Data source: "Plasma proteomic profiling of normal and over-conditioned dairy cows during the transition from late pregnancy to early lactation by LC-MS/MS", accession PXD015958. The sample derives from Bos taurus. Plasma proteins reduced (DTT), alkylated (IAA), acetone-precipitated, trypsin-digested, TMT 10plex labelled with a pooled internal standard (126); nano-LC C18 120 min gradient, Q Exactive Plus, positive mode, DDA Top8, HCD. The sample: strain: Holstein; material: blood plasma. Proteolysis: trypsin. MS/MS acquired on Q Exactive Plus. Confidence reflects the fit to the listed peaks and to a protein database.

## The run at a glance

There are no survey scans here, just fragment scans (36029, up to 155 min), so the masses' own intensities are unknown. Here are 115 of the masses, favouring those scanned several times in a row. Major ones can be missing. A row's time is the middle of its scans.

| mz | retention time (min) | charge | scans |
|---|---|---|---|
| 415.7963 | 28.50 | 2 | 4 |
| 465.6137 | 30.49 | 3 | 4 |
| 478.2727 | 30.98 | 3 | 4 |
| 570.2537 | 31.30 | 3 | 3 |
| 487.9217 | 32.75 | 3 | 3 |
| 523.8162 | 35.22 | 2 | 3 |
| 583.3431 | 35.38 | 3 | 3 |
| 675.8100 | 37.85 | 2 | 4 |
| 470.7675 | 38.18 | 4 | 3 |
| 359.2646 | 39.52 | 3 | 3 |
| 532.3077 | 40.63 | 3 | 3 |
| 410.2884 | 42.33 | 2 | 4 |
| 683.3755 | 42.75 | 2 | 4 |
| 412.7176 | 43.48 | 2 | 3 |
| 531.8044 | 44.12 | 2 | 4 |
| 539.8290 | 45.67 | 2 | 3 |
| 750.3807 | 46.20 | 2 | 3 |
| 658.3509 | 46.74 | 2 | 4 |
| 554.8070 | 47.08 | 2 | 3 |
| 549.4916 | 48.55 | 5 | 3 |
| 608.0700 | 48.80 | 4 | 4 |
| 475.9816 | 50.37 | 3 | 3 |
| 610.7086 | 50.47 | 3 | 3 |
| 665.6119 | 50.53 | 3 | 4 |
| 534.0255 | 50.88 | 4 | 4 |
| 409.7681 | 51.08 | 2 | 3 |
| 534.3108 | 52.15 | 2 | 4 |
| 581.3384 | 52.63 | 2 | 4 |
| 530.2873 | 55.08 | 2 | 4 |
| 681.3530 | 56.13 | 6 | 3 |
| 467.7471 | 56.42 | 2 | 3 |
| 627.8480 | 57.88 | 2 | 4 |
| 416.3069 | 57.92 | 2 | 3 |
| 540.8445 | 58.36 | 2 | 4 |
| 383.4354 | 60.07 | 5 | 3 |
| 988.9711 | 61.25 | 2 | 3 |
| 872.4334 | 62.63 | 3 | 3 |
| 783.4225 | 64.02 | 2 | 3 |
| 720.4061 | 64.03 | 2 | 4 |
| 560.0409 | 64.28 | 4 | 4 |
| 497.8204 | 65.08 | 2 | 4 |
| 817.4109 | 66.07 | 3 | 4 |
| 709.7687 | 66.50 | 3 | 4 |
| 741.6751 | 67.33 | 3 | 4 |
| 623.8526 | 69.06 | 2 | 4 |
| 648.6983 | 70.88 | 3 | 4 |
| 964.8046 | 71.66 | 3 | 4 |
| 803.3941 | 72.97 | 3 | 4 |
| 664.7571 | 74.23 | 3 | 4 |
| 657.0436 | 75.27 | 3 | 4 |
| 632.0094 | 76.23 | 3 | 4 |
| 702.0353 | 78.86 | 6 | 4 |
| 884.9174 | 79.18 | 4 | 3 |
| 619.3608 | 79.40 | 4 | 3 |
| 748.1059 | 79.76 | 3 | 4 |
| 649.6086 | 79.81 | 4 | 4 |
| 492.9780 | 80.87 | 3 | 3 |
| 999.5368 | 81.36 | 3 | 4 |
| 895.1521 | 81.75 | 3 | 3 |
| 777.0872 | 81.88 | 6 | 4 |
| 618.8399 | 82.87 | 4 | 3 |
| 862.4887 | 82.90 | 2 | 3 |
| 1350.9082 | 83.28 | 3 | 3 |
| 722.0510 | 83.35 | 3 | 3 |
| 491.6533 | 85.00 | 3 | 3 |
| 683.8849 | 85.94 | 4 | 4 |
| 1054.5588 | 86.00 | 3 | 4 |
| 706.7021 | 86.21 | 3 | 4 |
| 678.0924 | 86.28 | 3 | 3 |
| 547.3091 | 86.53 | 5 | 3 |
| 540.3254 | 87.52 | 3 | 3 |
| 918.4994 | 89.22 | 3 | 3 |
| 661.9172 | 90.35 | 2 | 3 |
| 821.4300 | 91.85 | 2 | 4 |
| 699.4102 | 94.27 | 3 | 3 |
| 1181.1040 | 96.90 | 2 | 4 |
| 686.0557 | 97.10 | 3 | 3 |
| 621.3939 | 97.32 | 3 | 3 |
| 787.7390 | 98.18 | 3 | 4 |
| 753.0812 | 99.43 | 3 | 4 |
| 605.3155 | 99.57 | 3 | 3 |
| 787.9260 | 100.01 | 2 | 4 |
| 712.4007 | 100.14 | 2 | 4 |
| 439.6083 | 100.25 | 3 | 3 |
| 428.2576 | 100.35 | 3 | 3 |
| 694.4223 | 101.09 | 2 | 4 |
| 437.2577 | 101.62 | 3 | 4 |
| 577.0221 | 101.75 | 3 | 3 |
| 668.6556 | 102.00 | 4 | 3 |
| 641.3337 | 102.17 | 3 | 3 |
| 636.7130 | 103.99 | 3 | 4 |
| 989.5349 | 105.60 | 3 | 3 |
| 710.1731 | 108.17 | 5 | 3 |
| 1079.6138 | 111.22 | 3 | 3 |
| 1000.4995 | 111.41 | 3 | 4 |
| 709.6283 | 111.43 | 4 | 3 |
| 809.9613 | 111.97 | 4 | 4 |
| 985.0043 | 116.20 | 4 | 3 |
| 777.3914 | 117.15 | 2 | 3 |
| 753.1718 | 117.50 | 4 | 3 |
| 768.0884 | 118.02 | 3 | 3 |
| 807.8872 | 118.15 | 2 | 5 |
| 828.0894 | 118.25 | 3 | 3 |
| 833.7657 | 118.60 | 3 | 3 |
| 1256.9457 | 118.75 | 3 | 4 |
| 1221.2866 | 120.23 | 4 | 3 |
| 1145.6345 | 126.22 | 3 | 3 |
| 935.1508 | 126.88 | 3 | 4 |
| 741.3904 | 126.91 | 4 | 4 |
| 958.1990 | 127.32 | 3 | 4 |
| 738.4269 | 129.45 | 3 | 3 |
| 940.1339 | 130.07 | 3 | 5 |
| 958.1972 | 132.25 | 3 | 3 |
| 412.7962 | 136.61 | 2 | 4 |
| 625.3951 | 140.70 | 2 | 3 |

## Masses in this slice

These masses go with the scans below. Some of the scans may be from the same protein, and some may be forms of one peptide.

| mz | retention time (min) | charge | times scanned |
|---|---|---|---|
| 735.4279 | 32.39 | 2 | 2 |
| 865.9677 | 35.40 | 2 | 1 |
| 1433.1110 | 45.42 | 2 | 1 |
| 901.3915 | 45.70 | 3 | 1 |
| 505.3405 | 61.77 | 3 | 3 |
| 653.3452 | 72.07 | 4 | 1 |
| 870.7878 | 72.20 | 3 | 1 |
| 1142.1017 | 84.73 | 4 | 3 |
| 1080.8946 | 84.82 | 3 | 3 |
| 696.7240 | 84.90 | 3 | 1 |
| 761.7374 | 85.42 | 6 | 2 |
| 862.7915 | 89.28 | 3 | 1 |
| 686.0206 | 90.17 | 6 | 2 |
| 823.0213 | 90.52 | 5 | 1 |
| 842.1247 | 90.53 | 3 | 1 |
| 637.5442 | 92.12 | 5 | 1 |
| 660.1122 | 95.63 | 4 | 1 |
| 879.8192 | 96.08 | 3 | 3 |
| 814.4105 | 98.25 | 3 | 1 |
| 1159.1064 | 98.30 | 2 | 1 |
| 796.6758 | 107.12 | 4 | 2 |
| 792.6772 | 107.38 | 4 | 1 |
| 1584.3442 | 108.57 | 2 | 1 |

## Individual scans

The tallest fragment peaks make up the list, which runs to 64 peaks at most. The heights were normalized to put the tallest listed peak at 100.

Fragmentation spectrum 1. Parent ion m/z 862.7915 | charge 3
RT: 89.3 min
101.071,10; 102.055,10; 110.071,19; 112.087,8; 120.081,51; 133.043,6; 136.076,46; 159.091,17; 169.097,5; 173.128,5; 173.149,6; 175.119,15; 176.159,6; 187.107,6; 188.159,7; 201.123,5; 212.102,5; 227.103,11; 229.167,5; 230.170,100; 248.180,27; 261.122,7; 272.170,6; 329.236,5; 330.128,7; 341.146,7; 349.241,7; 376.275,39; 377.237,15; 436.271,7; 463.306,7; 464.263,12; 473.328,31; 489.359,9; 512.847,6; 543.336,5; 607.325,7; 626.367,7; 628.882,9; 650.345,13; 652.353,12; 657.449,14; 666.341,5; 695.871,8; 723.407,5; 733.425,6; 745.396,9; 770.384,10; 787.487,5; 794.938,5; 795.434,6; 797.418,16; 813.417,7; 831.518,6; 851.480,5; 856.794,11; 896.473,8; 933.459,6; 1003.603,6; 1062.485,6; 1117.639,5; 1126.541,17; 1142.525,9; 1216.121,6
Top candidate: no confident match

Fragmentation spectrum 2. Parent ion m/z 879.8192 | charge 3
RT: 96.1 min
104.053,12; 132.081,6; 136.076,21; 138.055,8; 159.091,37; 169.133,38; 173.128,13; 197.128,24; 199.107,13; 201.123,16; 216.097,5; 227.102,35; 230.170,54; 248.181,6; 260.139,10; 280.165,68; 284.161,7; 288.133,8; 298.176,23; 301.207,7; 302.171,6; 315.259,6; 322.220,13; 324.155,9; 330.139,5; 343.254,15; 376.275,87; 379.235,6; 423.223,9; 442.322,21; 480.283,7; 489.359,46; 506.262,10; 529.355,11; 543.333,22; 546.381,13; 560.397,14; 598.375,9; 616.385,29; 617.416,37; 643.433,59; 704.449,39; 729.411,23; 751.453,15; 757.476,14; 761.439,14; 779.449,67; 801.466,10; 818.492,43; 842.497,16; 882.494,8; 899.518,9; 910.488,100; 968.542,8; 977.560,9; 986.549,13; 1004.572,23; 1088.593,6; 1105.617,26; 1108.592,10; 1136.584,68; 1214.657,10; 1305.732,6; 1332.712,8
Top candidate: [TMT6plex]-LVSSYMPEPVTVTWNSGALK[TMT6plex]
Reliability: 0.99
From: Ig-like domain-containing protein (A0A3Q1M3L6)
Fragment assignments: 376.275 y(1); 489.359 y(2); 560.397 y(3); 617.416 y(4); 704.449 y(5); 818.492 y(6); 1004.572 y(7); 1105.617 y(8); 1305.732 y(10); 343.254 b(1); 442.322 b(2); 529.355 b(3); 616.385 b(4); 779.449 b(5); 910.488 b(6); 1136.584 b(8); 1332.712 b(10); 801.466 y(6)-NH3; 1088.593 y(8)-NH3; 598.375 b(4)-H2O; 761.439 b(5)-H2O; 315.259 a(1); 751.453 a(5); 882.494 a(6); 1108.592 a(8); 169.133 internal PV-CO; 173.128 internal VT-CO; 197.128 internal PV; 199.107 internal PE-CO; 201.123 internal VT; 216.097 internal SGA; 227.102 internal PE; 260.139 internal TW-CO; 280.165 internal PVT-H2O; 284.161 internal TVT-H2O; 288.133 internal TW; 298.176 internal PVT; 302.171 internal TVT; 324.155 internal PEP; 330.139 internal NSGA; 423.223 internal PEPV; 104.053 imm(M); 136.076 imm(Y); 159.091 imm(W); 230.170 intact tag

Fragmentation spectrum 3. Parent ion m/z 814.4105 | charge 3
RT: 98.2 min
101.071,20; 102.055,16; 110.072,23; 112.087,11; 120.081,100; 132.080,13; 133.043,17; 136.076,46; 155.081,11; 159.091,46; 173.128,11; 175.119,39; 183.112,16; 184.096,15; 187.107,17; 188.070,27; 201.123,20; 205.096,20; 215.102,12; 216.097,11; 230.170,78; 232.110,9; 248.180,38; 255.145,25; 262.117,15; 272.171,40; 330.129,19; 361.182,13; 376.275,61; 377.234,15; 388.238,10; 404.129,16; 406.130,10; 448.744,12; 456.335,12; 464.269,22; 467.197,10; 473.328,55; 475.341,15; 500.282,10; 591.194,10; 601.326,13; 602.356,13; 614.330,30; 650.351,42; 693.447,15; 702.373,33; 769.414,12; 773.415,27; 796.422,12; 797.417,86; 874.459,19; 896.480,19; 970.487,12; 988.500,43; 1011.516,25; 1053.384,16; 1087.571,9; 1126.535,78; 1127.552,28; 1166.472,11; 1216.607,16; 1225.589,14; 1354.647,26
Top candidate: [TMT6plex]-FSWFVDDVEVNTATTK[Succinyl]PR
Reliability: 0.90
From: Ig-like domain-containing protein (A0A3Q1M3L6)
Fragment assignments: 175.119 y(1); 272.171 y(2); 500.282 y(3); 601.326 y(4); 702.373 y(5); 773.415 y(6); 874.459 y(7); 988.500 y(8); 1087.571 y(9); 1216.607 y(10); 377.234 b(1); 464.269 b(2); 650.351 b(3); 797.417 b(4); 896.480 b(5); 1011.516 b(6); 1126.535 b(7); 1225.589 b(8); 1354.647 b(9); 255.145 y(2)-NH3; 970.487 y(8)-H2O; 187.107 internal VD-CO; 215.102 internal VD; 216.097 internal NT; 330.129 internal VDD; 102.055 imm(E); 112.087 imm(R-NH3); 120.081 imm(F); 159.091 imm(W); 230.170 intact tag

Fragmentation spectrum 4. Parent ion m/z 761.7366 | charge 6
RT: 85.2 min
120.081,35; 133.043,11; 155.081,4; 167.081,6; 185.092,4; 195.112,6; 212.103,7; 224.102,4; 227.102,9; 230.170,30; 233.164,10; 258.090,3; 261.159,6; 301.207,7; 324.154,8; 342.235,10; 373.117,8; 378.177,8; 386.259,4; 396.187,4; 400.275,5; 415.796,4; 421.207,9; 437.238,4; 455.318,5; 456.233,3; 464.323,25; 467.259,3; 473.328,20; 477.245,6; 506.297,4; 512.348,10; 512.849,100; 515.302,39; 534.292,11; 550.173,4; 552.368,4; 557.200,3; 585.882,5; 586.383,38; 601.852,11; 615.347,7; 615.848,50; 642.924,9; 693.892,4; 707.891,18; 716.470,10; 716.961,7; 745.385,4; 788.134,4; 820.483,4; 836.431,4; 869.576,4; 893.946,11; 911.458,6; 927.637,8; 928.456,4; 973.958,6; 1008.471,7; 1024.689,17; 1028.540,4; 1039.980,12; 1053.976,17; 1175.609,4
Top candidate: [TMT6plex]-AVDPTC[Carbamidomethyl]K[TMT6plex]PSPC[Carbamidomethyl]DC[Carbamidomethyl]C[Carbamidomethyl]PPPELPGGPSVFIFPPK[TMT6plex]PK[TMT6plex]
Reliability: 0.99
From: Ig-like domain-containing protein (A0A3Q1M3L6)
Fragment assignments: 473.328 y(2); 415.796 y(3)++; 927.637 y(4); 464.323 y(4)++; 1024.689 y(5); 512.849 y(5)++; 342.235 y(5)+++; 586.383 y(6)++; 642.924 y(7)++; 788.134 y(18)+++; 820.483 y(19)+++; 301.207 b(1); 400.275 b(2); 515.302 b(3); 615.848 b(7)++; 707.891 b(9)++; 836.431 b(11)++; 893.946 b(12)++; 973.958 b(13)++; 1053.976 b(14)++; 455.318 y(2)-H2O; 155.081 internal PG; 167.081 internal PS-H2O; 185.092 internal PS; 195.112 internal PP; 212.103 internal PGG; 227.102 internal PE; 233.164 internal FI-CO; 258.090 internal PC[Carbamidomethyl]; 261.159 internal FI; 324.154 internal PPE; 373.117 internal PC[Carbamidomethyl]D; 396.187 internal PGGPS; 421.207 internal PPPE; 437.238 internal PPEL; 534.292 internal PPPEL; 552.368 internal PPK[TMT6plex]; 557.200 internal PSPC[Carbamidomethyl]D; 615.347 internal C[Carbamidomethyl]K[TMT6plex]P; 120.081 imm(F); 133.043 imm(C(cam)); 230.170 intact tag

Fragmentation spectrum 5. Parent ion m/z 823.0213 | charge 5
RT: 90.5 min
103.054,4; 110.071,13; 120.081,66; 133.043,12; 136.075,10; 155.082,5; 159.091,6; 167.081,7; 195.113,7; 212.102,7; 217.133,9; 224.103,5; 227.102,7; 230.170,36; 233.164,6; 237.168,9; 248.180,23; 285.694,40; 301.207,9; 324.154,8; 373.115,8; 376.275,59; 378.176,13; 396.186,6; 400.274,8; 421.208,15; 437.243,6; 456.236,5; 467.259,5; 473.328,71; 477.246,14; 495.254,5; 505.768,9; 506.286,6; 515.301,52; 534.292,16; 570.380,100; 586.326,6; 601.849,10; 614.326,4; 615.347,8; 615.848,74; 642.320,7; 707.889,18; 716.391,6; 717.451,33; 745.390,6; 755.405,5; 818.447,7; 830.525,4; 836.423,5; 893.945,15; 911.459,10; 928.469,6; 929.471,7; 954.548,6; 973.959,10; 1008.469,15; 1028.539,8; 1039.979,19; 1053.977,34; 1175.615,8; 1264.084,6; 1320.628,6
Against scan 4, the neutral mass is about 454.31 Da lighter. Recurring here: scan 4's b(3), b(7)++, b(9)++, b(11)++, b(12)++, b(13)++, b(14)++ and y(2). Shifted by that mass, divided by the ion's charge: that scan's y(4)++ to 237.168 (y(2)++ here), y(5) to 570.380 (y(3) here), y(5)++ to 285.694 (y(3)++ here).
Top candidate: [TMT6plex]-AVDPTC[Carbamidomethyl]K[TMT6plex]PSPC[Carbamidomethyl]DC[Carbamidomethyl]C[Carbamidomethyl]PPPELPGGPSVFIFPPK[TMT6plex]
Reliability: 0.99
From: Ig-like domain-containing protein (A0A3Q1M3L6)
Fragment assignments: 376.275 y(1); 473.328 y(2); 237.168 y(2)++; 570.380 y(3); 285.694 y(3)++; 717.451 y(4); 830.525 y(5); 954.548 y(16)++; 301.207 b(1); 400.274 b(2); 515.301 b(3); 615.848 b(7)++; 707.889 b(9)++; 836.423 b(11)++; 893.945 b(12)++; 973.959 b(13)++; 1053.977 b(14)++; 1264.084 b(18)++; 1320.628 b(19)++; 155.082 internal PG; 195.113 internal PP; 212.102 internal PGG; 227.102 internal PE; 324.154 internal PPE; 373.115 internal PC[Carbamidomethyl]D; 396.186 internal PGGPS; 421.208 internal PPPE; 495.254 internal PGGPSV; 534.292 internal PPPEL; 615.347 internal C[Carbamidomethyl]K[TMT6plex]P; 716.391 internal PTC[Carbamidomethyl]K[TMT6plex]; 120.081 imm(F); 133.043 imm(C(cam)); 230.170 intact tag

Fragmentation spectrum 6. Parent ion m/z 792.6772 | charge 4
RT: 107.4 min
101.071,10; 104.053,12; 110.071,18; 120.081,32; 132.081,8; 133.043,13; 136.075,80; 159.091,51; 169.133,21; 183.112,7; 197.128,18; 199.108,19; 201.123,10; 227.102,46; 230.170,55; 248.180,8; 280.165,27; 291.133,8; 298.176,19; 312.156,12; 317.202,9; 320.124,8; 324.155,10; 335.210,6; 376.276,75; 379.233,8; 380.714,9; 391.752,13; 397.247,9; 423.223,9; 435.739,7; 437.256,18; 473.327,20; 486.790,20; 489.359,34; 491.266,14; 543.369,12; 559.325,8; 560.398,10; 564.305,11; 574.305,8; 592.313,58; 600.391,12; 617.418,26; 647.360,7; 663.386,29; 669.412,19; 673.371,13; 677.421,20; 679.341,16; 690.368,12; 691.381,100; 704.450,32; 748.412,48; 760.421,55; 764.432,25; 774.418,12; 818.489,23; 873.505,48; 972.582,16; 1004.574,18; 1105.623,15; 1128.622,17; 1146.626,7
Compared with scan 2, the neutral mass is about 530.24 Da heavier. The peaks in common include scan 2's y(1), y(2), y(3), y(4), y(5), y(6), y(7) and y(8). Shifted by that mass: scan 2's b(1) to 873.505 (b(6) here), b(2) to 972.582 (b(7) here).
Top candidate: [TMT6plex]-VTLGC[Carbamidomethyl]LVSSYMPEPVTVTWNSGALK[TMT6plex]
Reliability: 0.99
From: Ig-like domain-containing protein (A0A3Q1M3L6)
Fragment assignments: 376.276 y(1); 489.359 y(2); 560.398 y(3); 617.418 y(4); 704.450 y(5); 818.489 y(6); 1004.574 y(7); 1105.623 y(8); 543.369 b(3); 600.391 b(4); 760.421 b(5); 873.505 b(6); 972.582 b(7); 1128.622 b(9)-H2O; 280.165 internal PVT-H2O; 298.176 internal PVT; 324.155 internal PEP; 397.247 internal PVTV; 423.223 internal PEPV; 104.053 imm(M); 133.043 imm(C(cam)); 136.075 imm(Y); 159.091 imm(W); 230.170 intact tag

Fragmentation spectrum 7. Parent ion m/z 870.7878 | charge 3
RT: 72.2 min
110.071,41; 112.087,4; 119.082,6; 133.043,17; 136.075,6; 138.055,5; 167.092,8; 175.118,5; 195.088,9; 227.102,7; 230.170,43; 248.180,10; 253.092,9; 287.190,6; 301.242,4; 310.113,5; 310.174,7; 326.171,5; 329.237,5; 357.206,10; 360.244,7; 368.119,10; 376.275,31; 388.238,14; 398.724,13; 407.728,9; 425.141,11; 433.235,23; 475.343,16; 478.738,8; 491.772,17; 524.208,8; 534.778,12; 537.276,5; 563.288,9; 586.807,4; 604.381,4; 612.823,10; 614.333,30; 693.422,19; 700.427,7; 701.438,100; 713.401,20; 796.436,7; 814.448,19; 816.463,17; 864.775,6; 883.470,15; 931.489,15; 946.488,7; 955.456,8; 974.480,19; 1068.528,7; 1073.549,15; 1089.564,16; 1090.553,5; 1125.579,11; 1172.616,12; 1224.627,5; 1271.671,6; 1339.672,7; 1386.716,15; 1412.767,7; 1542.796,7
Top candidate: [TMT6plex]-GTPEVTC[Carbamidomethyl]VVVDVGHDDPEVK[TMT6plex]
Reliability: 0.99
From: Ig-like domain-containing protein (A0A3Q1M3L6)
Fragment assignments: 376.275 y(1); 475.343 y(2); 604.381 y(3); 701.438 y(4); 816.463 y(5); 931.489 y(6); 534.778 y(7)++; 1125.579 y(8); 563.288 y(8)++; 1224.627 y(9); 612.823 y(9)++; 1339.672 y(10); 287.190 b(1); 388.238 b(2); 614.333 b(4); 713.401 b(5); 814.448 b(6); 974.480 b(7); 1073.549 b(8); 1172.616 b(9); 1271.671 b(10); 1386.716 b(11); 1542.796 b(13); 955.456 b(16)++; 796.436 b(6)-H2O; 360.244 a(2); 946.488 a(7); 864.775 p-H2O+++; 167.092 internal GH-CO; 195.088 internal GH; 227.102 internal PE; 253.092 internal HD; 310.113 internal GHD; 326.171 internal PEV; 368.119 internal HDD; 425.141 internal GHDD; 110.071 imm(H); 133.043 imm(C(cam)); 230.170 intact tag

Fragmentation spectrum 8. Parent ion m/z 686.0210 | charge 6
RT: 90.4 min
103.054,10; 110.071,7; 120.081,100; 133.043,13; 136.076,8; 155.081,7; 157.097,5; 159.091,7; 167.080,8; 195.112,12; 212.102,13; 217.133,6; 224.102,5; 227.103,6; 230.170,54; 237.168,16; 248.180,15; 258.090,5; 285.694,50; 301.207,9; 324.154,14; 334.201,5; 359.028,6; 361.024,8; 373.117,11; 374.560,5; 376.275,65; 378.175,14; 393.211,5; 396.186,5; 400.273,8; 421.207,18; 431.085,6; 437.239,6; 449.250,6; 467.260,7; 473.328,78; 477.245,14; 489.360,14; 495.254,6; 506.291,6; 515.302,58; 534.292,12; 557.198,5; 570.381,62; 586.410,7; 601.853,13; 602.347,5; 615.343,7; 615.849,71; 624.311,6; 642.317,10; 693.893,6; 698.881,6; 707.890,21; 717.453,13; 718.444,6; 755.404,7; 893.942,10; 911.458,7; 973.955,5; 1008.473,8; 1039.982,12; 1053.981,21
Same neutral mass as scan 5, at another charge and at about the same time. Recurring here: scan 5's b(13)++, b(14)++, y(1), y(2), y(2)++, y(3), y(3)++ and y(4).
Top candidate: [TMT6plex]-AVDPTC[Carbamidomethyl]K[TMT6plex]PSPC[Carbamidomethyl]DC[Carbamidomethyl]C[Carbamidomethyl]PPPELPGGPSVFIFPPK[TMT6plex]
Reliability: 0.90
From: Ig-like domain-containing protein (A0A3Q1M3L6)
Fragment assignments: 376.275 y(1); 473.328 y(2); 237.168 y(2)++; 570.381 y(3); 285.694 y(3)++; 717.453 y(4); 301.207 b(1); 400.273 b(2); 515.302 b(3); 615.849 b(7)++; 707.890 b(9)++; 893.942 b(12)++; 973.955 b(13)++; 1053.981 b(14)++; 698.881 b(9)-H2O++; 155.081 internal PG; 195.112 internal PP; 212.102 internal PGG; 227.103 internal PE; 258.090 internal PC[Carbamidomethyl]; 324.154 internal PPE; 373.117 internal PC[Carbamidomethyl]D; 396.186 internal PGGPS; 421.207 internal PPPE; 437.239 internal PPEL; 495.254 internal PGGPSV; 534.292 internal PPPEL; 557.198 internal PSPC[Carbamidomethyl]D; 615.343 internal C[Carbamidomethyl]K[TMT6plex]P; 120.081 imm(F); 133.043 imm(C(cam)); 230.170 intact tag

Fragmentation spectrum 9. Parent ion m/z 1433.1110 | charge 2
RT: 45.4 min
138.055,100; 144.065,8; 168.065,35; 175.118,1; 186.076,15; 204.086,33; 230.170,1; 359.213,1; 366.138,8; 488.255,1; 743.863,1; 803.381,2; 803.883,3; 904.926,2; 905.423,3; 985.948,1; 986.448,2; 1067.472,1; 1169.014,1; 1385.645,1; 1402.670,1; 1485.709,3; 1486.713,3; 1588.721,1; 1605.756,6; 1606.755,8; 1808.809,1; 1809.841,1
Top candidate: [TMT6plex]-EEQFN[Glycan:HexNAc4Hex4]STYR with an M+2 precursor
Reliability: 0.90
From: Ig-like domain-containing protein (A0A3Q1M3L6)
Fragment assignments: 175.118 y(1); 359.213 b(1); 488.255 b(2); 138.055 ox HexNAc fragment; 144.065 ox HexNAc fragment; 168.065 ox HexNAc-2H2O; 186.076 ox HexNAc-H2O; 204.086 ox HexNAc; 366.138 ox HexHexNAc; 803.381 Y1++; 904.926 Y2++; 985.948 Y3++; 1402.670 Y0; 1605.756 Y1; 1808.809 Y2; 230.170 intact tag; 803.883 Y1++ isotope; 905.423 Y2++ isotope; 986.448 Y3++ isotope; 1606.755 Y1 isotope

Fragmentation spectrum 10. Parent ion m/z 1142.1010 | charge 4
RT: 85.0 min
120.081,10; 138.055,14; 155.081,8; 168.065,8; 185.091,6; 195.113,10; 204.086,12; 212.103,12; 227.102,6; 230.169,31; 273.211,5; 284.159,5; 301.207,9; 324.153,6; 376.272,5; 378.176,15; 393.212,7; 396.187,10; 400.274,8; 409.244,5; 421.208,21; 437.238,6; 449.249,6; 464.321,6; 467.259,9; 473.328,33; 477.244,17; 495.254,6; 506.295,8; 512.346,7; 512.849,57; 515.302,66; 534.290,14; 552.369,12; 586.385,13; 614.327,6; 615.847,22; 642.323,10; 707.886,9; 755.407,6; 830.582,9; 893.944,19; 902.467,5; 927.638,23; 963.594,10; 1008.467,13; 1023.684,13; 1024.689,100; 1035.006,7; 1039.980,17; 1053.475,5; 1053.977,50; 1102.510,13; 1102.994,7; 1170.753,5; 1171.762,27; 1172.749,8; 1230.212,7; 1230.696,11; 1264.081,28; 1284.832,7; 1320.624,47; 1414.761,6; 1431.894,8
The same neutral mass as scan 4, in a different charge state and at about the same time. Shared peaks include that scan's b(12)++, b(14)++, y(2), y(4), y(4)++, y(5), y(5)++ and y(6)++.
Top candidate: [TMT6plex]-AVDPTC[Carbamidomethyl]K[TMT6plex]PSPC[Carbamidomethyl]DC[Carbamidomethyl]C[Carbamidomethyl]PPPELPGGPSVFIFPPK[TMT6plex]PK[TMT6plex]
Reliability: 0.99
From: Ig-like domain-containing protein (A0A3Q1M3L6)
Fragment assignments: 376.272 y(1); 473.328 y(2); 830.582 y(3); 927.638 y(4); 464.321 y(4)++; 1024.689 y(5); 512.849 y(5)++; 1171.762 y(6); 586.385 y(6)++; 1284.832 y(7); 1431.894 y(8); 963.594 y(14)++; 1230.212 y(19)++; 301.207 b(1); 400.274 b(2); 515.302 b(3); 1230.696 b(7); 615.847 b(7)++; 1414.761 b(9); 707.886 b(9)++; 893.944 b(12)++; 1053.977 b(14)++; 1102.510 b(15)++; 1264.081 b(18)++; 1320.624 b(19)++; 273.211 a(1); 155.081 internal PG; 185.091 internal PS; 195.113 internal PP; 212.103 internal PGG; 227.102 internal PE; 284.159 internal PSV; 324.153 internal PPE; 396.187 internal PGGPS; 421.208 internal PPPE; 437.238 internal PPEL; 495.254 internal PGGPSV; 534.290 internal PPPEL; 552.369 internal PPK[TMT6plex]; 120.081 imm(F); 230.169 intact tag

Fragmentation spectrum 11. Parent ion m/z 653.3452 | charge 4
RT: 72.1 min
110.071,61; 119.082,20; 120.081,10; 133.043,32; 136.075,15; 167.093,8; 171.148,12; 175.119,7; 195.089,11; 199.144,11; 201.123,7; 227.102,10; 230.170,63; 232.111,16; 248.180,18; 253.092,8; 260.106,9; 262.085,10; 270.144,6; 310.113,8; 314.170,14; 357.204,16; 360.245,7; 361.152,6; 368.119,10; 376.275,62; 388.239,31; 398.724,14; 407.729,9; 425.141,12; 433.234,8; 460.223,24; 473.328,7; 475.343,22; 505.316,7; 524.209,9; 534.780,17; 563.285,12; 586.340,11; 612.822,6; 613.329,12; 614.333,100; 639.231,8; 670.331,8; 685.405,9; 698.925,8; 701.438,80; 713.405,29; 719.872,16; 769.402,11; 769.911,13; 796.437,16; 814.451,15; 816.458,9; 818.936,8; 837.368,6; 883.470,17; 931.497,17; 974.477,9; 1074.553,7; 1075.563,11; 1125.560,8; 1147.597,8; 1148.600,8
The same neutral mass as scan 7, in a different charge state and at about the same time. The peaks in common include that scan's y(2), y(4), y(5), y(6), y(7)++, y(8), y(8)++ and y(9)++.
Top candidate: [TMT6plex]-GTPEVTC[Carbamidomethyl]VVVDVGHDDPEVK[TMT6plex]
Reliability: 0.99
From: Ig-like domain-containing protein (A0A3Q1M3L6)
Fragment assignments: 376.275 y(1); 475.343 y(2); 701.438 y(4); 816.458 y(5); 931.497 y(6); 534.780 y(7)++; 1125.560 y(8); 563.285 y(8)++; 612.822 y(9)++; 670.331 y(10)++; 719.872 y(11)++; 769.402 y(12)++; 818.936 y(13)++; 388.239 b(2); 614.333 b(4); 713.405 b(5); 814.451 b(6); 974.477 b(7); 796.437 b(6)-H2O; 360.245 a(2); 586.340 a(4); 685.405 a(5); 167.093 internal GH-CO; 171.148 internal VV-CO; 195.089 internal GH; 199.144 internal VV; 201.123 internal VT; 227.102 internal PE; 232.111 internal C[Carbamidomethyl]V-CO; 253.092 internal HD; 260.106 internal C[Carbamidomethyl]V; 262.085 internal TC[Carbamidomethyl]; 310.113 internal GHD; 314.170 internal VVD; 361.152 internal VTC[Carbamidomethyl]; 368.119 internal HDD; 425.141 internal GHDD; 460.223 internal VTC[Carbamidomethyl]V; 110.071 imm(H); 133.043 imm(C(cam)); 230.170 intact tag; 769.911 y(12)++ isotope

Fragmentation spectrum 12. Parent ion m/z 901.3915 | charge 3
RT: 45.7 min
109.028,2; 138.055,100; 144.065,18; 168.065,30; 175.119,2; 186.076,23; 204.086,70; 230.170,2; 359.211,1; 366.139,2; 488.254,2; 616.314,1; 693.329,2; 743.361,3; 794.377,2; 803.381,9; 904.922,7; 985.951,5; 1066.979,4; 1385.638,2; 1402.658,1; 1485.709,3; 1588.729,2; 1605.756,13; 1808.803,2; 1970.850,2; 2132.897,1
Top candidate: [TMT6plex]-EEQFN[Glycan:HexNAc4Hex3]STYR with an M+1 precursor
Reliability: 0.90
From: Ig-like domain-containing protein (A0A3Q1M3L6)
Fragment assignments: 175.119 y(1); 359.211 b(1); 488.254 b(2); 616.314 b(3); 138.055 ox HexNAc fragment; 144.065 ox HexNAc fragment; 168.065 ox HexNAc-2H2O; 186.076 ox HexNAc-H2O; 204.086 ox HexNAc; 366.139 ox HexHexNAc; 803.381 Y1++; 904.922 Y2++; 985.951 Y3++; 1066.979 Y4++; 1402.658 Y0; 1605.756 Y1; 1808.803 Y2; 230.170 intact tag

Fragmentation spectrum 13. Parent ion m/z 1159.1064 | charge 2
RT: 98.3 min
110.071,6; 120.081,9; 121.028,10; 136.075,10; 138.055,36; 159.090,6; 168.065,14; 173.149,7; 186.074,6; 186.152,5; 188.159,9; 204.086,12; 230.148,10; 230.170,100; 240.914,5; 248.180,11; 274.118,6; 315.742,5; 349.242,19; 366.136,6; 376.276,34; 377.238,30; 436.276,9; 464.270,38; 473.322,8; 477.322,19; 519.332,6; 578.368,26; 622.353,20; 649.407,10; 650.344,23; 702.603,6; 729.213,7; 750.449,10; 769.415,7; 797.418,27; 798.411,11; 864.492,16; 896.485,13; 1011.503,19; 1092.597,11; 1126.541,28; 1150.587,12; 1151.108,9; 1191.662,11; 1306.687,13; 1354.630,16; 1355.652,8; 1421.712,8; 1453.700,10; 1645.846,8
Relative to scan 3, the neutral mass is about 124.01 Da lighter. Recurring here: scan 3's b(1), b(2), b(3), b(4), b(5), b(6), b(7) and b(9). Moved by the same mass: scan 3's y(3) to 376.276 (y(1) here), y(4) to 477.322 (y(2) here), y(5) to 578.368 (y(3) here), y(6) to 649.407 (y(4) here), y(7) to 750.449 (y(5) here).
Top candidate: [TMT6plex]-FSWFVDDVEVNTATTK[TMT6plex]
Reliability: 0.99
From: Ig-like domain-containing protein (A0A3Q1M3L6)
Fragment assignments: 376.276 y(1); 477.322 y(2); 578.368 y(3); 649.407 y(4); 750.449 y(5); 864.492 y(6); 1092.597 y(8); 1191.662 y(9); 1306.687 y(10); 1421.712 y(11); 377.238 b(1); 464.270 b(2); 650.344 b(3); 797.418 b(4); 896.485 b(5); 1011.503 b(6); 1126.541 b(7); 1354.630 b(9); 1453.700 b(10); 349.242 a(1); 436.276 a(2); 622.353 a(3); 769.415 a(4); 1150.587 p-NH3++; 274.118 internal SW; 120.081 imm(F); 159.090 imm(W); 230.170 intact tag

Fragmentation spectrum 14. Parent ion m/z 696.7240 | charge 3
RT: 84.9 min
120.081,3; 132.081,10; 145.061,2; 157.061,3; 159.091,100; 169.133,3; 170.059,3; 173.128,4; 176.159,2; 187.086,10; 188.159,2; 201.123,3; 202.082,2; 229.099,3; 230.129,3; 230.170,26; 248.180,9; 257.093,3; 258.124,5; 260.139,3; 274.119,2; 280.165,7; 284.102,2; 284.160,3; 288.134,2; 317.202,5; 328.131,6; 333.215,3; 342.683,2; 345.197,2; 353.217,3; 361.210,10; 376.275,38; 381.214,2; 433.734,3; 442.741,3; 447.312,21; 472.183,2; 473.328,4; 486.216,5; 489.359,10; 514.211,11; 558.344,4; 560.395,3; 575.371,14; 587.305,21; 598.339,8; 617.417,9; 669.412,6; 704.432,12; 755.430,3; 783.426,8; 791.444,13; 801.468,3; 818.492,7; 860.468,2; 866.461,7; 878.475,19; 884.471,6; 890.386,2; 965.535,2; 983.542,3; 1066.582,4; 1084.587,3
Relative to scan 2, this peptide measures about 549.29 Da lighter. Shared peaks include that scan's y(1), y(2), y(3), y(4) and y(6). Moved by the same mass: scan 2's b(6) to 361.210 (b(1) here), b(8) to 587.305 (b(3) here), b(10) to 783.426 (b(5) here).
Top candidate: [TMT6plex]-MPEPVTVTWNSGALK[TMT6plex]
Reliability: 0.99
From: Ig-like domain-containing protein (A0A3Q1M3L6)
Fragment assignments: 376.275 y(1); 489.359 y(2); 560.395 y(3); 617.417 y(4); 818.492 y(6); 361.210 b(1); 587.305 b(3); 783.426 b(5); 884.471 b(6); 983.542 b(7); 1084.587 b(8); 801.468 y(6)-NH3; 866.461 b(6)-H2O; 965.535 b(7)-H2O; 1066.582 b(8)-H2O; 333.215 a(1); 755.430 a(5); 145.061 internal SG; 173.128 internal VT-CO; 201.123 internal VT; 202.082 internal NS; 260.139 internal TW-CO; 288.134 internal TW; 159.091 imm(W); 230.170 intact tag

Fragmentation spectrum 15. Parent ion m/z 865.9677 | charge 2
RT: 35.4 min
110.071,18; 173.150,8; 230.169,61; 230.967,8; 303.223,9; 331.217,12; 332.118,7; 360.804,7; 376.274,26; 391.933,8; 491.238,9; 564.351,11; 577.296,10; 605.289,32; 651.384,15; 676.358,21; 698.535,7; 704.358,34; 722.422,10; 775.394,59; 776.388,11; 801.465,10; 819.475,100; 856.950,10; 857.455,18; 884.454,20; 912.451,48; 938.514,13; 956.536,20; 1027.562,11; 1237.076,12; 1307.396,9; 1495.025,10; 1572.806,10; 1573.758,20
Top candidate: [TMT6plex]-TC[Carbamidomethyl]NVAHPASSTK[TMT6plex]
Reliability: 0.99
From: Ig-like domain-containing protein (A0A3Q1M3L6)
Fragment assignments: 376.274 y(1); 564.351 y(3); 651.384 y(4); 722.422 y(5); 819.475 y(6); 956.536 y(7); 1027.562 y(8); 331.217 b(1); 605.289 b(3); 704.358 b(4); 775.394 b(5); 912.451 b(6); 801.465 y(6)-H2O; 938.514 y(7)-H2O; 303.223 a(1); 577.296 a(3); 676.358 a(4); 884.454 a(6); 856.950 p-H2O++; 857.455 p-NH3++; 110.071 imm(H); 230.169 intact tag

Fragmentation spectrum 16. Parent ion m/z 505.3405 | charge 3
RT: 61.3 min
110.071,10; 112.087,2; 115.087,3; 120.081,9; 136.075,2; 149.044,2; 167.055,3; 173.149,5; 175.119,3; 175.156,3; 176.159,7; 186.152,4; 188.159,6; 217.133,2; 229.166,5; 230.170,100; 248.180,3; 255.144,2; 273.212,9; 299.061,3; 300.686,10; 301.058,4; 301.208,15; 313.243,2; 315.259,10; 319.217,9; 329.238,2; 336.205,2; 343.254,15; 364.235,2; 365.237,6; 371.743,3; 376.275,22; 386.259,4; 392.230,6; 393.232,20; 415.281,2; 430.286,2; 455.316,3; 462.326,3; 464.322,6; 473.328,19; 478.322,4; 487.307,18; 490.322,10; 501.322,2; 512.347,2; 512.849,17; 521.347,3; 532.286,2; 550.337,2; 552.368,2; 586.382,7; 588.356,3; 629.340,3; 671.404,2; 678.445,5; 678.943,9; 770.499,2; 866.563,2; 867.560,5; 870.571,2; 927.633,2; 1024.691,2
Compared with scan 10, this peptide measures about 3051.38 Da lighter. Shared peaks include that scan's y(1), y(2), y(4), y(4)++, y(5), y(5)++ and y(6)++.
Top candidate: [TMT6plex]-IFPPK[TMT6plex]PK[TMT6plex]
Reliability: 0.98
From: Ig-like domain-containing protein (A0A3Q1M3L6)
Fragment assignments: 376.275 y(1); 473.328 y(2); 927.633 y(4); 464.322 y(4)++; 1024.691 y(5); 512.849 y(5)++; 586.382 y(6)++; 343.254 b(1); 490.322 b(2); 521.347 b(5)++; 455.316 y(2)-H2O; 315.259 a(1); 462.326 a(2); 552.368 internal PPK[TMT6plex]; 120.081 imm(F); 230.170 intact tag

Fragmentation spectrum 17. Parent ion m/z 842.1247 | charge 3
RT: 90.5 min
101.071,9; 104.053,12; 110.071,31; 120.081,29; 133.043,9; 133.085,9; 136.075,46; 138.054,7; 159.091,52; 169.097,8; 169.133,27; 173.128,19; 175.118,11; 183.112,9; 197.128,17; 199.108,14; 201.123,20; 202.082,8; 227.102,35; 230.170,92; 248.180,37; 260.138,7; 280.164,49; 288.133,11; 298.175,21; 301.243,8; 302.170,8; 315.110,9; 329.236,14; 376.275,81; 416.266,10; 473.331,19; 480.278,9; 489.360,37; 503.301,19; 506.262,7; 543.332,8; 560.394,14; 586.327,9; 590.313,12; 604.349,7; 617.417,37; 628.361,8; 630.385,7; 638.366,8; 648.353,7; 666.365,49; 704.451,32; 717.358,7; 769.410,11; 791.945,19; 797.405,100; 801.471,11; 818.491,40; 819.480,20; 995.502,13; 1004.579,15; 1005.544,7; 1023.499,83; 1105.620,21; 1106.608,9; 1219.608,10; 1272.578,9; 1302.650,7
Against scan 2, the neutral mass is about 113.08 Da lighter. The peaks in common include scan 2's y(1), y(2), y(3), y(4), y(5), y(6), y(7) and y(8). Moved by the same mass: that scan's b(2) to 329.236 (b(1) here), b(3) to 416.266 (b(2) here), b(4) to 503.301 (b(3) here), b(5) to 666.365 (b(4) here), b(6) to 797.405 (b(5) here).
Top candidate: [TMT6plex]-VSSYMPEPVTVTWNSGALK[TMT6plex]
Reliability: 0.99
From: Ig-like domain-containing protein (A0A3Q1M3L6)
Fragment assignments: 376.275 y(1); 489.360 y(2); 560.394 y(3); 617.417 y(4); 704.451 y(5); 818.491 y(6); 1004.579 y(7); 1105.620 y(8); 329.236 b(1); 416.266 b(2); 503.301 b(3); 666.365 b(4); 797.405 b(5); 1023.499 b(7); 1219.608 b(9); 801.471 y(6)-NH3; 648.353 b(4)-H2O; 1302.650 b(10)-H2O; 301.243 a(1); 638.366 a(4); 769.410 a(5); 995.502 a(7); 169.133 internal PV-CO; 173.128 internal VT-CO; 183.112 internal VT-H2O; 197.128 internal PV; 199.108 internal PE-CO; 201.123 internal VT; 202.082 internal NS; 227.102 internal PE; 260.138 internal TW-CO; 280.164 internal PVT-H2O; 288.133 internal TW; 298.175 internal PVT; 302.170 internal TVT; 104.053 imm(M); 136.075 imm(Y); 159.091 imm(W); 230.170 intact tag

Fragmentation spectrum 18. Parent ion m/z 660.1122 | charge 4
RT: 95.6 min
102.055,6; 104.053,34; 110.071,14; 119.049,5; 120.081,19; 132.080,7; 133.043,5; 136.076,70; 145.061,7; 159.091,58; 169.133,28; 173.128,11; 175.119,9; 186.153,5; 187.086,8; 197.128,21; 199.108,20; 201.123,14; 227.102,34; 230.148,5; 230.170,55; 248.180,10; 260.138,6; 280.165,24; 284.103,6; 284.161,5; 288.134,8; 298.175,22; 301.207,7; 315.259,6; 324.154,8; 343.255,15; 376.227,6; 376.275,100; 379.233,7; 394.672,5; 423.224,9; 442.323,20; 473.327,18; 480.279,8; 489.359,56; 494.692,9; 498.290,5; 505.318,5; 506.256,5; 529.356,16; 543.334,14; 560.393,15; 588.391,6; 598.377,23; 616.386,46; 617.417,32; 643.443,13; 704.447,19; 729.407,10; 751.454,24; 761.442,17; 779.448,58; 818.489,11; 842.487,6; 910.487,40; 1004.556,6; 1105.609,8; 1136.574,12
Same neutral mass as scan 2, at another charge and at about the same time. The peaks in common include scan 2's y(1), y(2), y(3), y(4), y(5), y(6), y(7) and y(8).
Top candidate: [TMT6plex]-LVSSYMPEPVTVTWNSGALK[TMT6plex]
Reliability: 0.99
From: Ig-like domain-containing protein (A0A3Q1M3L6)
Fragment assignments: 376.275 y(1); 489.359 y(2); 560.393 y(3); 617.417 y(4); 704.447 y(5); 818.489 y(6); 1004.556 y(7); 1105.609 y(8); 343.255 b(1); 442.323 b(2); 529.356 b(3); 616.386 b(4); 779.448 b(5); 910.487 b(6); 1136.574 b(8); 598.377 b(4)-H2O; 761.442 b(5)-H2O; 315.259 a(1); 588.391 a(4); 751.454 a(5); 145.061 internal SG; 169.133 internal PV-CO; 173.128 internal VT-CO; 197.128 internal PV; 199.108 internal PE-CO; 201.123 internal VT; 227.102 internal PE; 260.138 internal TW-CO; 280.165 internal PVT-H2O; 288.134 internal TW; 298.175 internal PVT; 324.154 internal PEP; 423.224 internal PEPV; 498.290 internal PVTVT; 102.055 imm(E); 104.053 imm(M); 136.076 imm(Y); 159.091 imm(W); 230.170 intact tag

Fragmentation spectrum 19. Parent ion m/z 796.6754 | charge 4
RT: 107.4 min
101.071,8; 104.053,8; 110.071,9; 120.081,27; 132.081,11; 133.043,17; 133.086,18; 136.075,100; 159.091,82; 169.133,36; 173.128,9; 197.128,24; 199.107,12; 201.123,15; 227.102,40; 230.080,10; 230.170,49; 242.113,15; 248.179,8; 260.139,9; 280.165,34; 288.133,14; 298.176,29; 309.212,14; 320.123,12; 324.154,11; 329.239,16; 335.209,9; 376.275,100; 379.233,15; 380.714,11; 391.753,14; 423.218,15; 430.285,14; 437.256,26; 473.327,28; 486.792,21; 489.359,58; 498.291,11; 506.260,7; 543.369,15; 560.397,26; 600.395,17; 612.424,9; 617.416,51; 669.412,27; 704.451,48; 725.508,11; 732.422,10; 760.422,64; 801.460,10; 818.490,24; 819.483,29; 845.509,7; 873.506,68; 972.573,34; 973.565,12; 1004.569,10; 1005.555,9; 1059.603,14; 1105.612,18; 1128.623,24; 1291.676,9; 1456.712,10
Relative to scan 6, the neutral mass is about 15.99 Da heavier. The peaks in common include that scan's y(1), y(2), y(3), y(4), y(5), y(6), y(7) and y(8).
Top candidate: [TMT6plex]-VTLGC[Carbamidomethyl]LVSSYM[Oxidation]PEPVTVTWNSGALK[TMT6plex]
Reliability: 0.70
Alternatives: [TMT6plex]-VTLGC[Carbamidomethyl]LVSSYMP[Oxidation]EPVTVTWNSGALK[TMT6plex], 0.15; [TMT6plex]-VTLGC[Carbamidomethyl]LVSSYMPEP[Oxidation]VTVTWNSGALK[TMT6plex], 0.15
The doubt is over which residue is modified.
From: Ig-like domain-containing protein (A0A3Q1M3L6)
Fragment assignments under the best match: 376.275 y(1); 489.359 y(2); 560.397 y(3); 617.416 y(4); 309.212 y(4)++; 704.451 y(5); 818.490 y(6); 1004.569 y(7); 1105.612 y(8); 329.239 b(1); 430.285 b(2); 543.369 b(3); 600.395 b(4); 760.422 b(5); 873.506 b(6); 972.573 b(7); 1059.603 b(8); 801.460 y(6)-NH3; 1128.623 b(9)-H2O; 1291.676 b(10)-H2O; 732.422 a(5); 845.509 a(6); 169.133 internal PV-CO; 173.128 internal VT-CO; 197.128 internal PV; 199.107 internal PE-CO; 201.123 internal VT; 227.102 internal PE; 260.139 internal TW-CO; 280.165 internal PVT-H2O; 288.133 internal TW; 298.176 internal PVT; 324.154 internal PEP; 498.291 internal PVTVT; 104.053 imm(M); 133.043 imm(C(cam)); 136.075 imm(Y); 159.091 imm(W); 230.170 intact tag

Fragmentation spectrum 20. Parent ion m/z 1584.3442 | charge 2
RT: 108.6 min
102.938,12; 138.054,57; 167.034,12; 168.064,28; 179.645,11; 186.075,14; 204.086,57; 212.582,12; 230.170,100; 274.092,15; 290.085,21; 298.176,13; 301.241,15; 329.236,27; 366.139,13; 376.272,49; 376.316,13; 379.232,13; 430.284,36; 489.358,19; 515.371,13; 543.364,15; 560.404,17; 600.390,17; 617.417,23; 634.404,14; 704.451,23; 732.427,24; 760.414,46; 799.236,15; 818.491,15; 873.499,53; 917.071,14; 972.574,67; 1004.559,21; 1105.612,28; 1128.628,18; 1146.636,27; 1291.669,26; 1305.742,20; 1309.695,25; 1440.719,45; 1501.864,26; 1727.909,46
Same neutral mass as scan 6, at another charge. Recurring here: that scan's y(1), y(2), y(3), y(4), y(5), y(6), y(7) and y(8).
Top candidate: [TMT6plex]-VTLGC[Carbamidomethyl]LVSSYMPEPVTVTWNSGALK[TMT6plex]
Reliability: 0.99
From: Ig-like domain-containing protein (A0A3Q1M3L6)
Fragment assignments: 376.272 y(1); 489.358 y(2); 560.404 y(3); 617.417 y(4); 704.451 y(5); 818.491 y(6); 1004.559 y(7); 1105.612 y(8); 1305.742 y(10); 1501.864 y(12); 329.236 b(1); 430.284 b(2); 543.364 b(3); 600.390 b(4); 760.414 b(5); 873.499 b(6); 972.574 b(7); 1146.636 b(9); 1309.695 b(10); 1440.719 b(11); 1128.628 b(9)-H2O; 1291.669 b(10)-H2O; 301.241 a(1); 515.371 a(3); 732.427 a(5); 298.176 internal PVT; 230.170 intact tag

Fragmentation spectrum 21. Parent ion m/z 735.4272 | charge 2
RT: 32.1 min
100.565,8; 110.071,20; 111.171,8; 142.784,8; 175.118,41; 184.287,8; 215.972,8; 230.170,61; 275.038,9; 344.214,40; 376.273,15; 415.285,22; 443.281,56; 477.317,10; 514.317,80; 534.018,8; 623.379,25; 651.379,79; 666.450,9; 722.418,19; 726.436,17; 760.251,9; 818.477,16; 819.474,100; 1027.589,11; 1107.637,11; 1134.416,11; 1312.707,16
Compared with scan 15, this peptide measures about 261.08 Da lighter. Shared peaks include scan 15's y(1) and y(5). Shifted by that mass: scan 15's b(3) to 344.214 (b(1) here), b(4) to 443.281 (b(2) here), b(5) to 514.317 (b(3) here), b(6) to 651.379 (b(4) here).
Top candidate: [TMT6plex]-NVAHPASSTK[TMT6plex]
Reliability: 0.99
From: Ig-like domain-containing protein (A0A3Q1M3L6)
Fragment assignments: 376.273 y(1); 477.317 y(2); 722.418 y(5); 1027.589 y(8); 344.214 b(1); 443.281 b(2); 514.317 b(3); 651.379 b(4); 819.474 b(6); 415.285 a(2); 623.379 a(4); 726.436 p-H2O++; 110.071 imm(H); 230.170 intact tag

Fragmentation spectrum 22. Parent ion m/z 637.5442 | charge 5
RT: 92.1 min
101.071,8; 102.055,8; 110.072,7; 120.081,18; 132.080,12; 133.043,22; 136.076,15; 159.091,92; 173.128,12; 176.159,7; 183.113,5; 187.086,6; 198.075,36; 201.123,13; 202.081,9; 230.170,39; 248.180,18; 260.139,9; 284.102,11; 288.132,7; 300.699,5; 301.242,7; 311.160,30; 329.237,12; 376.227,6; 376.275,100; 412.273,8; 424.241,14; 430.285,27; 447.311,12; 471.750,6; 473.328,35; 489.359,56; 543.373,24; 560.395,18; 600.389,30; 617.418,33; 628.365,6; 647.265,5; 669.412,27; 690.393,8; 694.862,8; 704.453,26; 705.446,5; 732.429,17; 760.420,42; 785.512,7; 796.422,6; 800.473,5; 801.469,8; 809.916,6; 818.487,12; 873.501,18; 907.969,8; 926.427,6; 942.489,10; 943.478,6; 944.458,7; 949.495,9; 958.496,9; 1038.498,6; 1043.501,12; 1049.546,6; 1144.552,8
Compared with scan 6, this peptide measures about 16.00 Da heavier. The peaks in common include scan 6's b(5), b(6), y(1), y(2), y(3), y(4), y(5) and y(6).
Top candidate: [TMT6plex]-VTLGC[Carbamidomethyl]LVSSYM[Oxidation]PEPVTVTWNSGALK[TMT6plex]
Reliability: 0.55
Alternatives: [TMT6plex]-VTLGC[Carbamidomethyl]LVSSYMPEPVTVTW[Oxidation]NSGALK[TMT6plex], 0.15; [TMT6plex]-VTLGC[Carbamidomethyl]LVSSYMP[Oxidation]EPVTVTWNSGALK[TMT6plex], 0.10; [TMT6plex]-VTLGC[Carbamidomethyl]LVSSYMPEP[Oxidation]VTVTWNSGALK[TMT6plex], 0.10
The doubt is over which residue is modified.
From: Ig-like domain-containing protein (A0A3Q1M3L6)
Fragment assignments under the best match: 376.275 y(1); 489.359 y(2); 560.395 y(3); 617.418 y(4); 704.453 y(5); 818.487 y(6); 329.237 b(1); 430.285 b(2); 543.373 b(3); 600.389 b(4); 760.420 b(5); 873.501 b(6); 300.699 y(4)-NH3++; 800.473 y(6)-H2O; 801.469 y(6)-NH3; 412.273 b(2)-H2O; 301.242 a(1); 732.429 a(5); 173.128 internal VT-CO; 183.113 internal VT-H2O; 201.123 internal VT; 202.081 internal NS; 260.139 internal TW-CO; 288.132 internal TW; 102.055 imm(E); 133.043 imm(C(cam)); 136.076 imm(Y); 159.091 imm(W); 230.170 intact tag

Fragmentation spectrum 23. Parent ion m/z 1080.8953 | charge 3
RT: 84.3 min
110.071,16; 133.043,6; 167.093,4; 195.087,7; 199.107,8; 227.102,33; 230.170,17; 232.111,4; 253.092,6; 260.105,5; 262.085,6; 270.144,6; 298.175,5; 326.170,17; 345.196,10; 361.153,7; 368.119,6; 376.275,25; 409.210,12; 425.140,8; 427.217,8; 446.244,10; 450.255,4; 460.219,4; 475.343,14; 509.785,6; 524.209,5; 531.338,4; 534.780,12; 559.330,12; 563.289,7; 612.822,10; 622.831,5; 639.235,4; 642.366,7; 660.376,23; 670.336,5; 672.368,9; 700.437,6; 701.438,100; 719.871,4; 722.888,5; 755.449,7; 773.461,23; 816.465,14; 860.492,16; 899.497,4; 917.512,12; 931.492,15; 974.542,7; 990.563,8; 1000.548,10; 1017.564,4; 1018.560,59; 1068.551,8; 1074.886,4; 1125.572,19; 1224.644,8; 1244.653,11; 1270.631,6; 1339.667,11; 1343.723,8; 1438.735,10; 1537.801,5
Compared with scan 11, the neutral mass is about 630.31 Da heavier. The peaks in common include scan 11's y(5), y(6), y(7)++, y(8), y(8)++, y(9)++, y(10)++ and y(11)++. Moved by the same mass: that scan's b(2) to 1018.560 (b(8) here), b(4) to 1244.653 (b(10) here), b(5) to 1343.723 (b(11) here).
Top candidate: [TMT6plex]-DTLTISGTPEVTC[Carbamidomethyl]VVVDVGHDDPEVK[TMT6plex]
Reliability: 0.99
From: Ig-like domain-containing protein (A0A3Q1M3L6)
Fragment assignments: 376.275 y(1); 475.343 y(2); 701.438 y(4); 816.465 y(5); 931.492 y(6); 1068.551 y(7); 534.780 y(7)++; 1125.572 y(8); 563.289 y(8)++; 1224.644 y(9); 612.822 y(9)++; 1339.667 y(10); 670.336 y(10)++; 1438.735 y(11); 719.871 y(11)++; 1537.801 y(12); 345.196 b(1); 446.244 b(2); 559.330 b(3); 660.376 b(4); 773.461 b(5); 860.492 b(6); 917.512 b(7); 1018.560 b(8); 1244.653 b(10); 1343.723 b(11); 1270.631 b(22)++; 642.366 b(4)-H2O; 755.449 b(5)-H2O; 899.497 b(7)-H2O; 1000.548 b(8)-H2O; 531.338 a(3); 990.563 a(8); 1074.886 p-H2O+++; 167.093 internal GH-CO; 195.087 internal GH; 199.107 internal TP; 227.102 internal PE; 232.111 internal C[Carbamidomethyl]V-CO; 253.092 internal HD; 260.105 internal C[Carbamidomethyl]V; 262.085 internal TC[Carbamidomethyl]; 326.170 internal PEV; 361.153 internal VTC[Carbamidomethyl]; 368.119 internal HDD; 425.140 internal GHDD; 427.217 internal TPEV; 460.219 internal VTC[Carbamidomethyl]V; 110.071 imm(H); 133.043 imm(C(cam)); 230.170 intact tag

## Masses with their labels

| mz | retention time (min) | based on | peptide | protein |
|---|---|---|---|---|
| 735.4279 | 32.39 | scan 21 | [TMT6plex]-NVAHPASSTK[TMT6plex] | Ig-like domain-containing protein (A0A3Q1M3L6) |
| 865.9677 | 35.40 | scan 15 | [TMT6plex]-TC[Carbamidomethyl]NVAHPASSTK[TMT6plex] | Ig-like domain-containing protein (A0A3Q1M3L6) |
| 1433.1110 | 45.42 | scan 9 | [TMT6plex]-EEQFN[Glycan:HexNAc4Hex4]STYR with an M+2 precursor | Ig-like domain-containing protein (A0A3Q1M3L6) |
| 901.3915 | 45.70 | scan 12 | [TMT6plex]-EEQFN[Glycan:HexNAc4Hex3]STYR with an M+1 precursor | Ig-like domain-containing protein (A0A3Q1M3L6) |
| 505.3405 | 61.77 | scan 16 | [TMT6plex]-IFPPK[TMT6plex]PK[TMT6plex] | Ig-like domain-containing protein (A0A3Q1M3L6) |
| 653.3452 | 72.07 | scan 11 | [TMT6plex]-GTPEVTC[Carbamidomethyl]VVVDVGHDDPEVK[TMT6plex] | Ig-like domain-containing protein (A0A3Q1M3L6) |
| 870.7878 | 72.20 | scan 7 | [TMT6plex]-GTPEVTC[Carbamidomethyl]VVVDVGHDDPEVK[TMT6plex] | Ig-like domain-containing protein (A0A3Q1M3L6) |
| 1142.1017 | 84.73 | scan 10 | [TMT6plex]-AVDPTC[Carbamidomethyl]K[TMT6plex]PSPC[Carbamidomethyl]DC[Carbamidomethyl]C[Carbamidomethyl]PPPELPGGPSVFIFPPK[TMT6plex]PK[TMT6plex] | Ig-like domain-containing protein (A0A3Q1M3L6) |
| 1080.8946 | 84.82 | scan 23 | [TMT6plex]-DTLTISGTPEVTC[Carbamidomethyl]VVVDVGHDDPEVK[TMT6plex] | Ig-like domain-containing protein (A0A3Q1M3L6) |
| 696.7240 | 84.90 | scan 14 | [TMT6plex]-MPEPVTVTWNSGALK[TMT6plex] | Ig-like domain-containing protein (A0A3Q1M3L6) |
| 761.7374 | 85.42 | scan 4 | [TMT6plex]-AVDPTC[Carbamidomethyl]K[TMT6plex]PSPC[Carbamidomethyl]DC[Carbamidomethyl]C[Carbamidomethyl]PPPELPGGPSVFIFPPK[TMT6plex]PK[TMT6plex] | Ig-like domain-containing protein (A0A3Q1M3L6) |
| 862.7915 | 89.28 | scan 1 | not assigned | - |
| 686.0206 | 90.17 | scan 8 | [TMT6plex]-AVDPTC[Carbamidomethyl]K[TMT6plex]PSPC[Carbamidomethyl]DC[Carbamidomethyl]C[Carbamidomethyl]PPPELPGGPSVFIFPPK[TMT6plex] | Ig-like domain-containing protein (A0A3Q1M3L6) |
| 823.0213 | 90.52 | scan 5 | [TMT6plex]-AVDPTC[Carbamidomethyl]K[TMT6plex]PSPC[Carbamidomethyl]DC[Carbamidomethyl]C[Carbamidomethyl]PPPELPGGPSVFIFPPK[TMT6plex] | Ig-like domain-containing protein (A0A3Q1M3L6) |
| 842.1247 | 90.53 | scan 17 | [TMT6plex]-VSSYMPEPVTVTWNSGALK[TMT6plex] | Ig-like domain-containing protein (A0A3Q1M3L6) |
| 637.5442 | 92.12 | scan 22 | [TMT6plex]-VTLGC[Carbamidomethyl]LVSSYM[Oxidation]PEPVTVTWNSGALK[TMT6plex] (site uncertain) | Ig-like domain-containing protein (A0A3Q1M3L6) |
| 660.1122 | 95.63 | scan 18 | [TMT6plex]-LVSSYMPEPVTVTWNSGALK[TMT6plex] | Ig-like domain-containing protein (A0A3Q1M3L6) |
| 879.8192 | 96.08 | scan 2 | [TMT6plex]-LVSSYMPEPVTVTWNSGALK[TMT6plex] | Ig-like domain-containing protein (A0A3Q1M3L6) |
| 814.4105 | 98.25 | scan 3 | [TMT6plex]-FSWFVDDVEVNTATTK[Succinyl]PR | Ig-like domain-containing protein (A0A3Q1M3L6) |
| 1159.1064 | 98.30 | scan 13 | [TMT6plex]-FSWFVDDVEVNTATTK[TMT6plex] | Ig-like domain-containing protein (A0A3Q1M3L6) |
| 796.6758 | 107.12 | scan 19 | [TMT6plex]-VTLGC[Carbamidomethyl]LVSSYM[Oxidation]PEPVTVTWNSGALK[TMT6plex] (site uncertain) | Ig-like domain-containing protein (A0A3Q1M3L6) |
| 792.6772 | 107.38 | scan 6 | [TMT6plex]-VTLGC[Carbamidomethyl]LVSSYMPEPVTVTWNSGALK[TMT6plex] | Ig-like domain-containing protein (A0A3Q1M3L6) |
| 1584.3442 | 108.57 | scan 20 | [TMT6plex]-VTLGC[Carbamidomethyl]LVSSYMPEPVTVTWNSGALK[TMT6plex] | Ig-like domain-containing protein (A0A3Q1M3L6) |

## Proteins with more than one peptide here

- Scans 2, 3, 4, 5, 6, 7, 8, 9, 10, 11, 12, 13, 14, 15, 16, 17, 18, 19, 20, 21, 22 and 23: 14 peptides of Ig-like domain-containing protein (A0A3Q1M3L6). These scans cover residues 49-73, 107-118 and 122-207 of its 425 residues.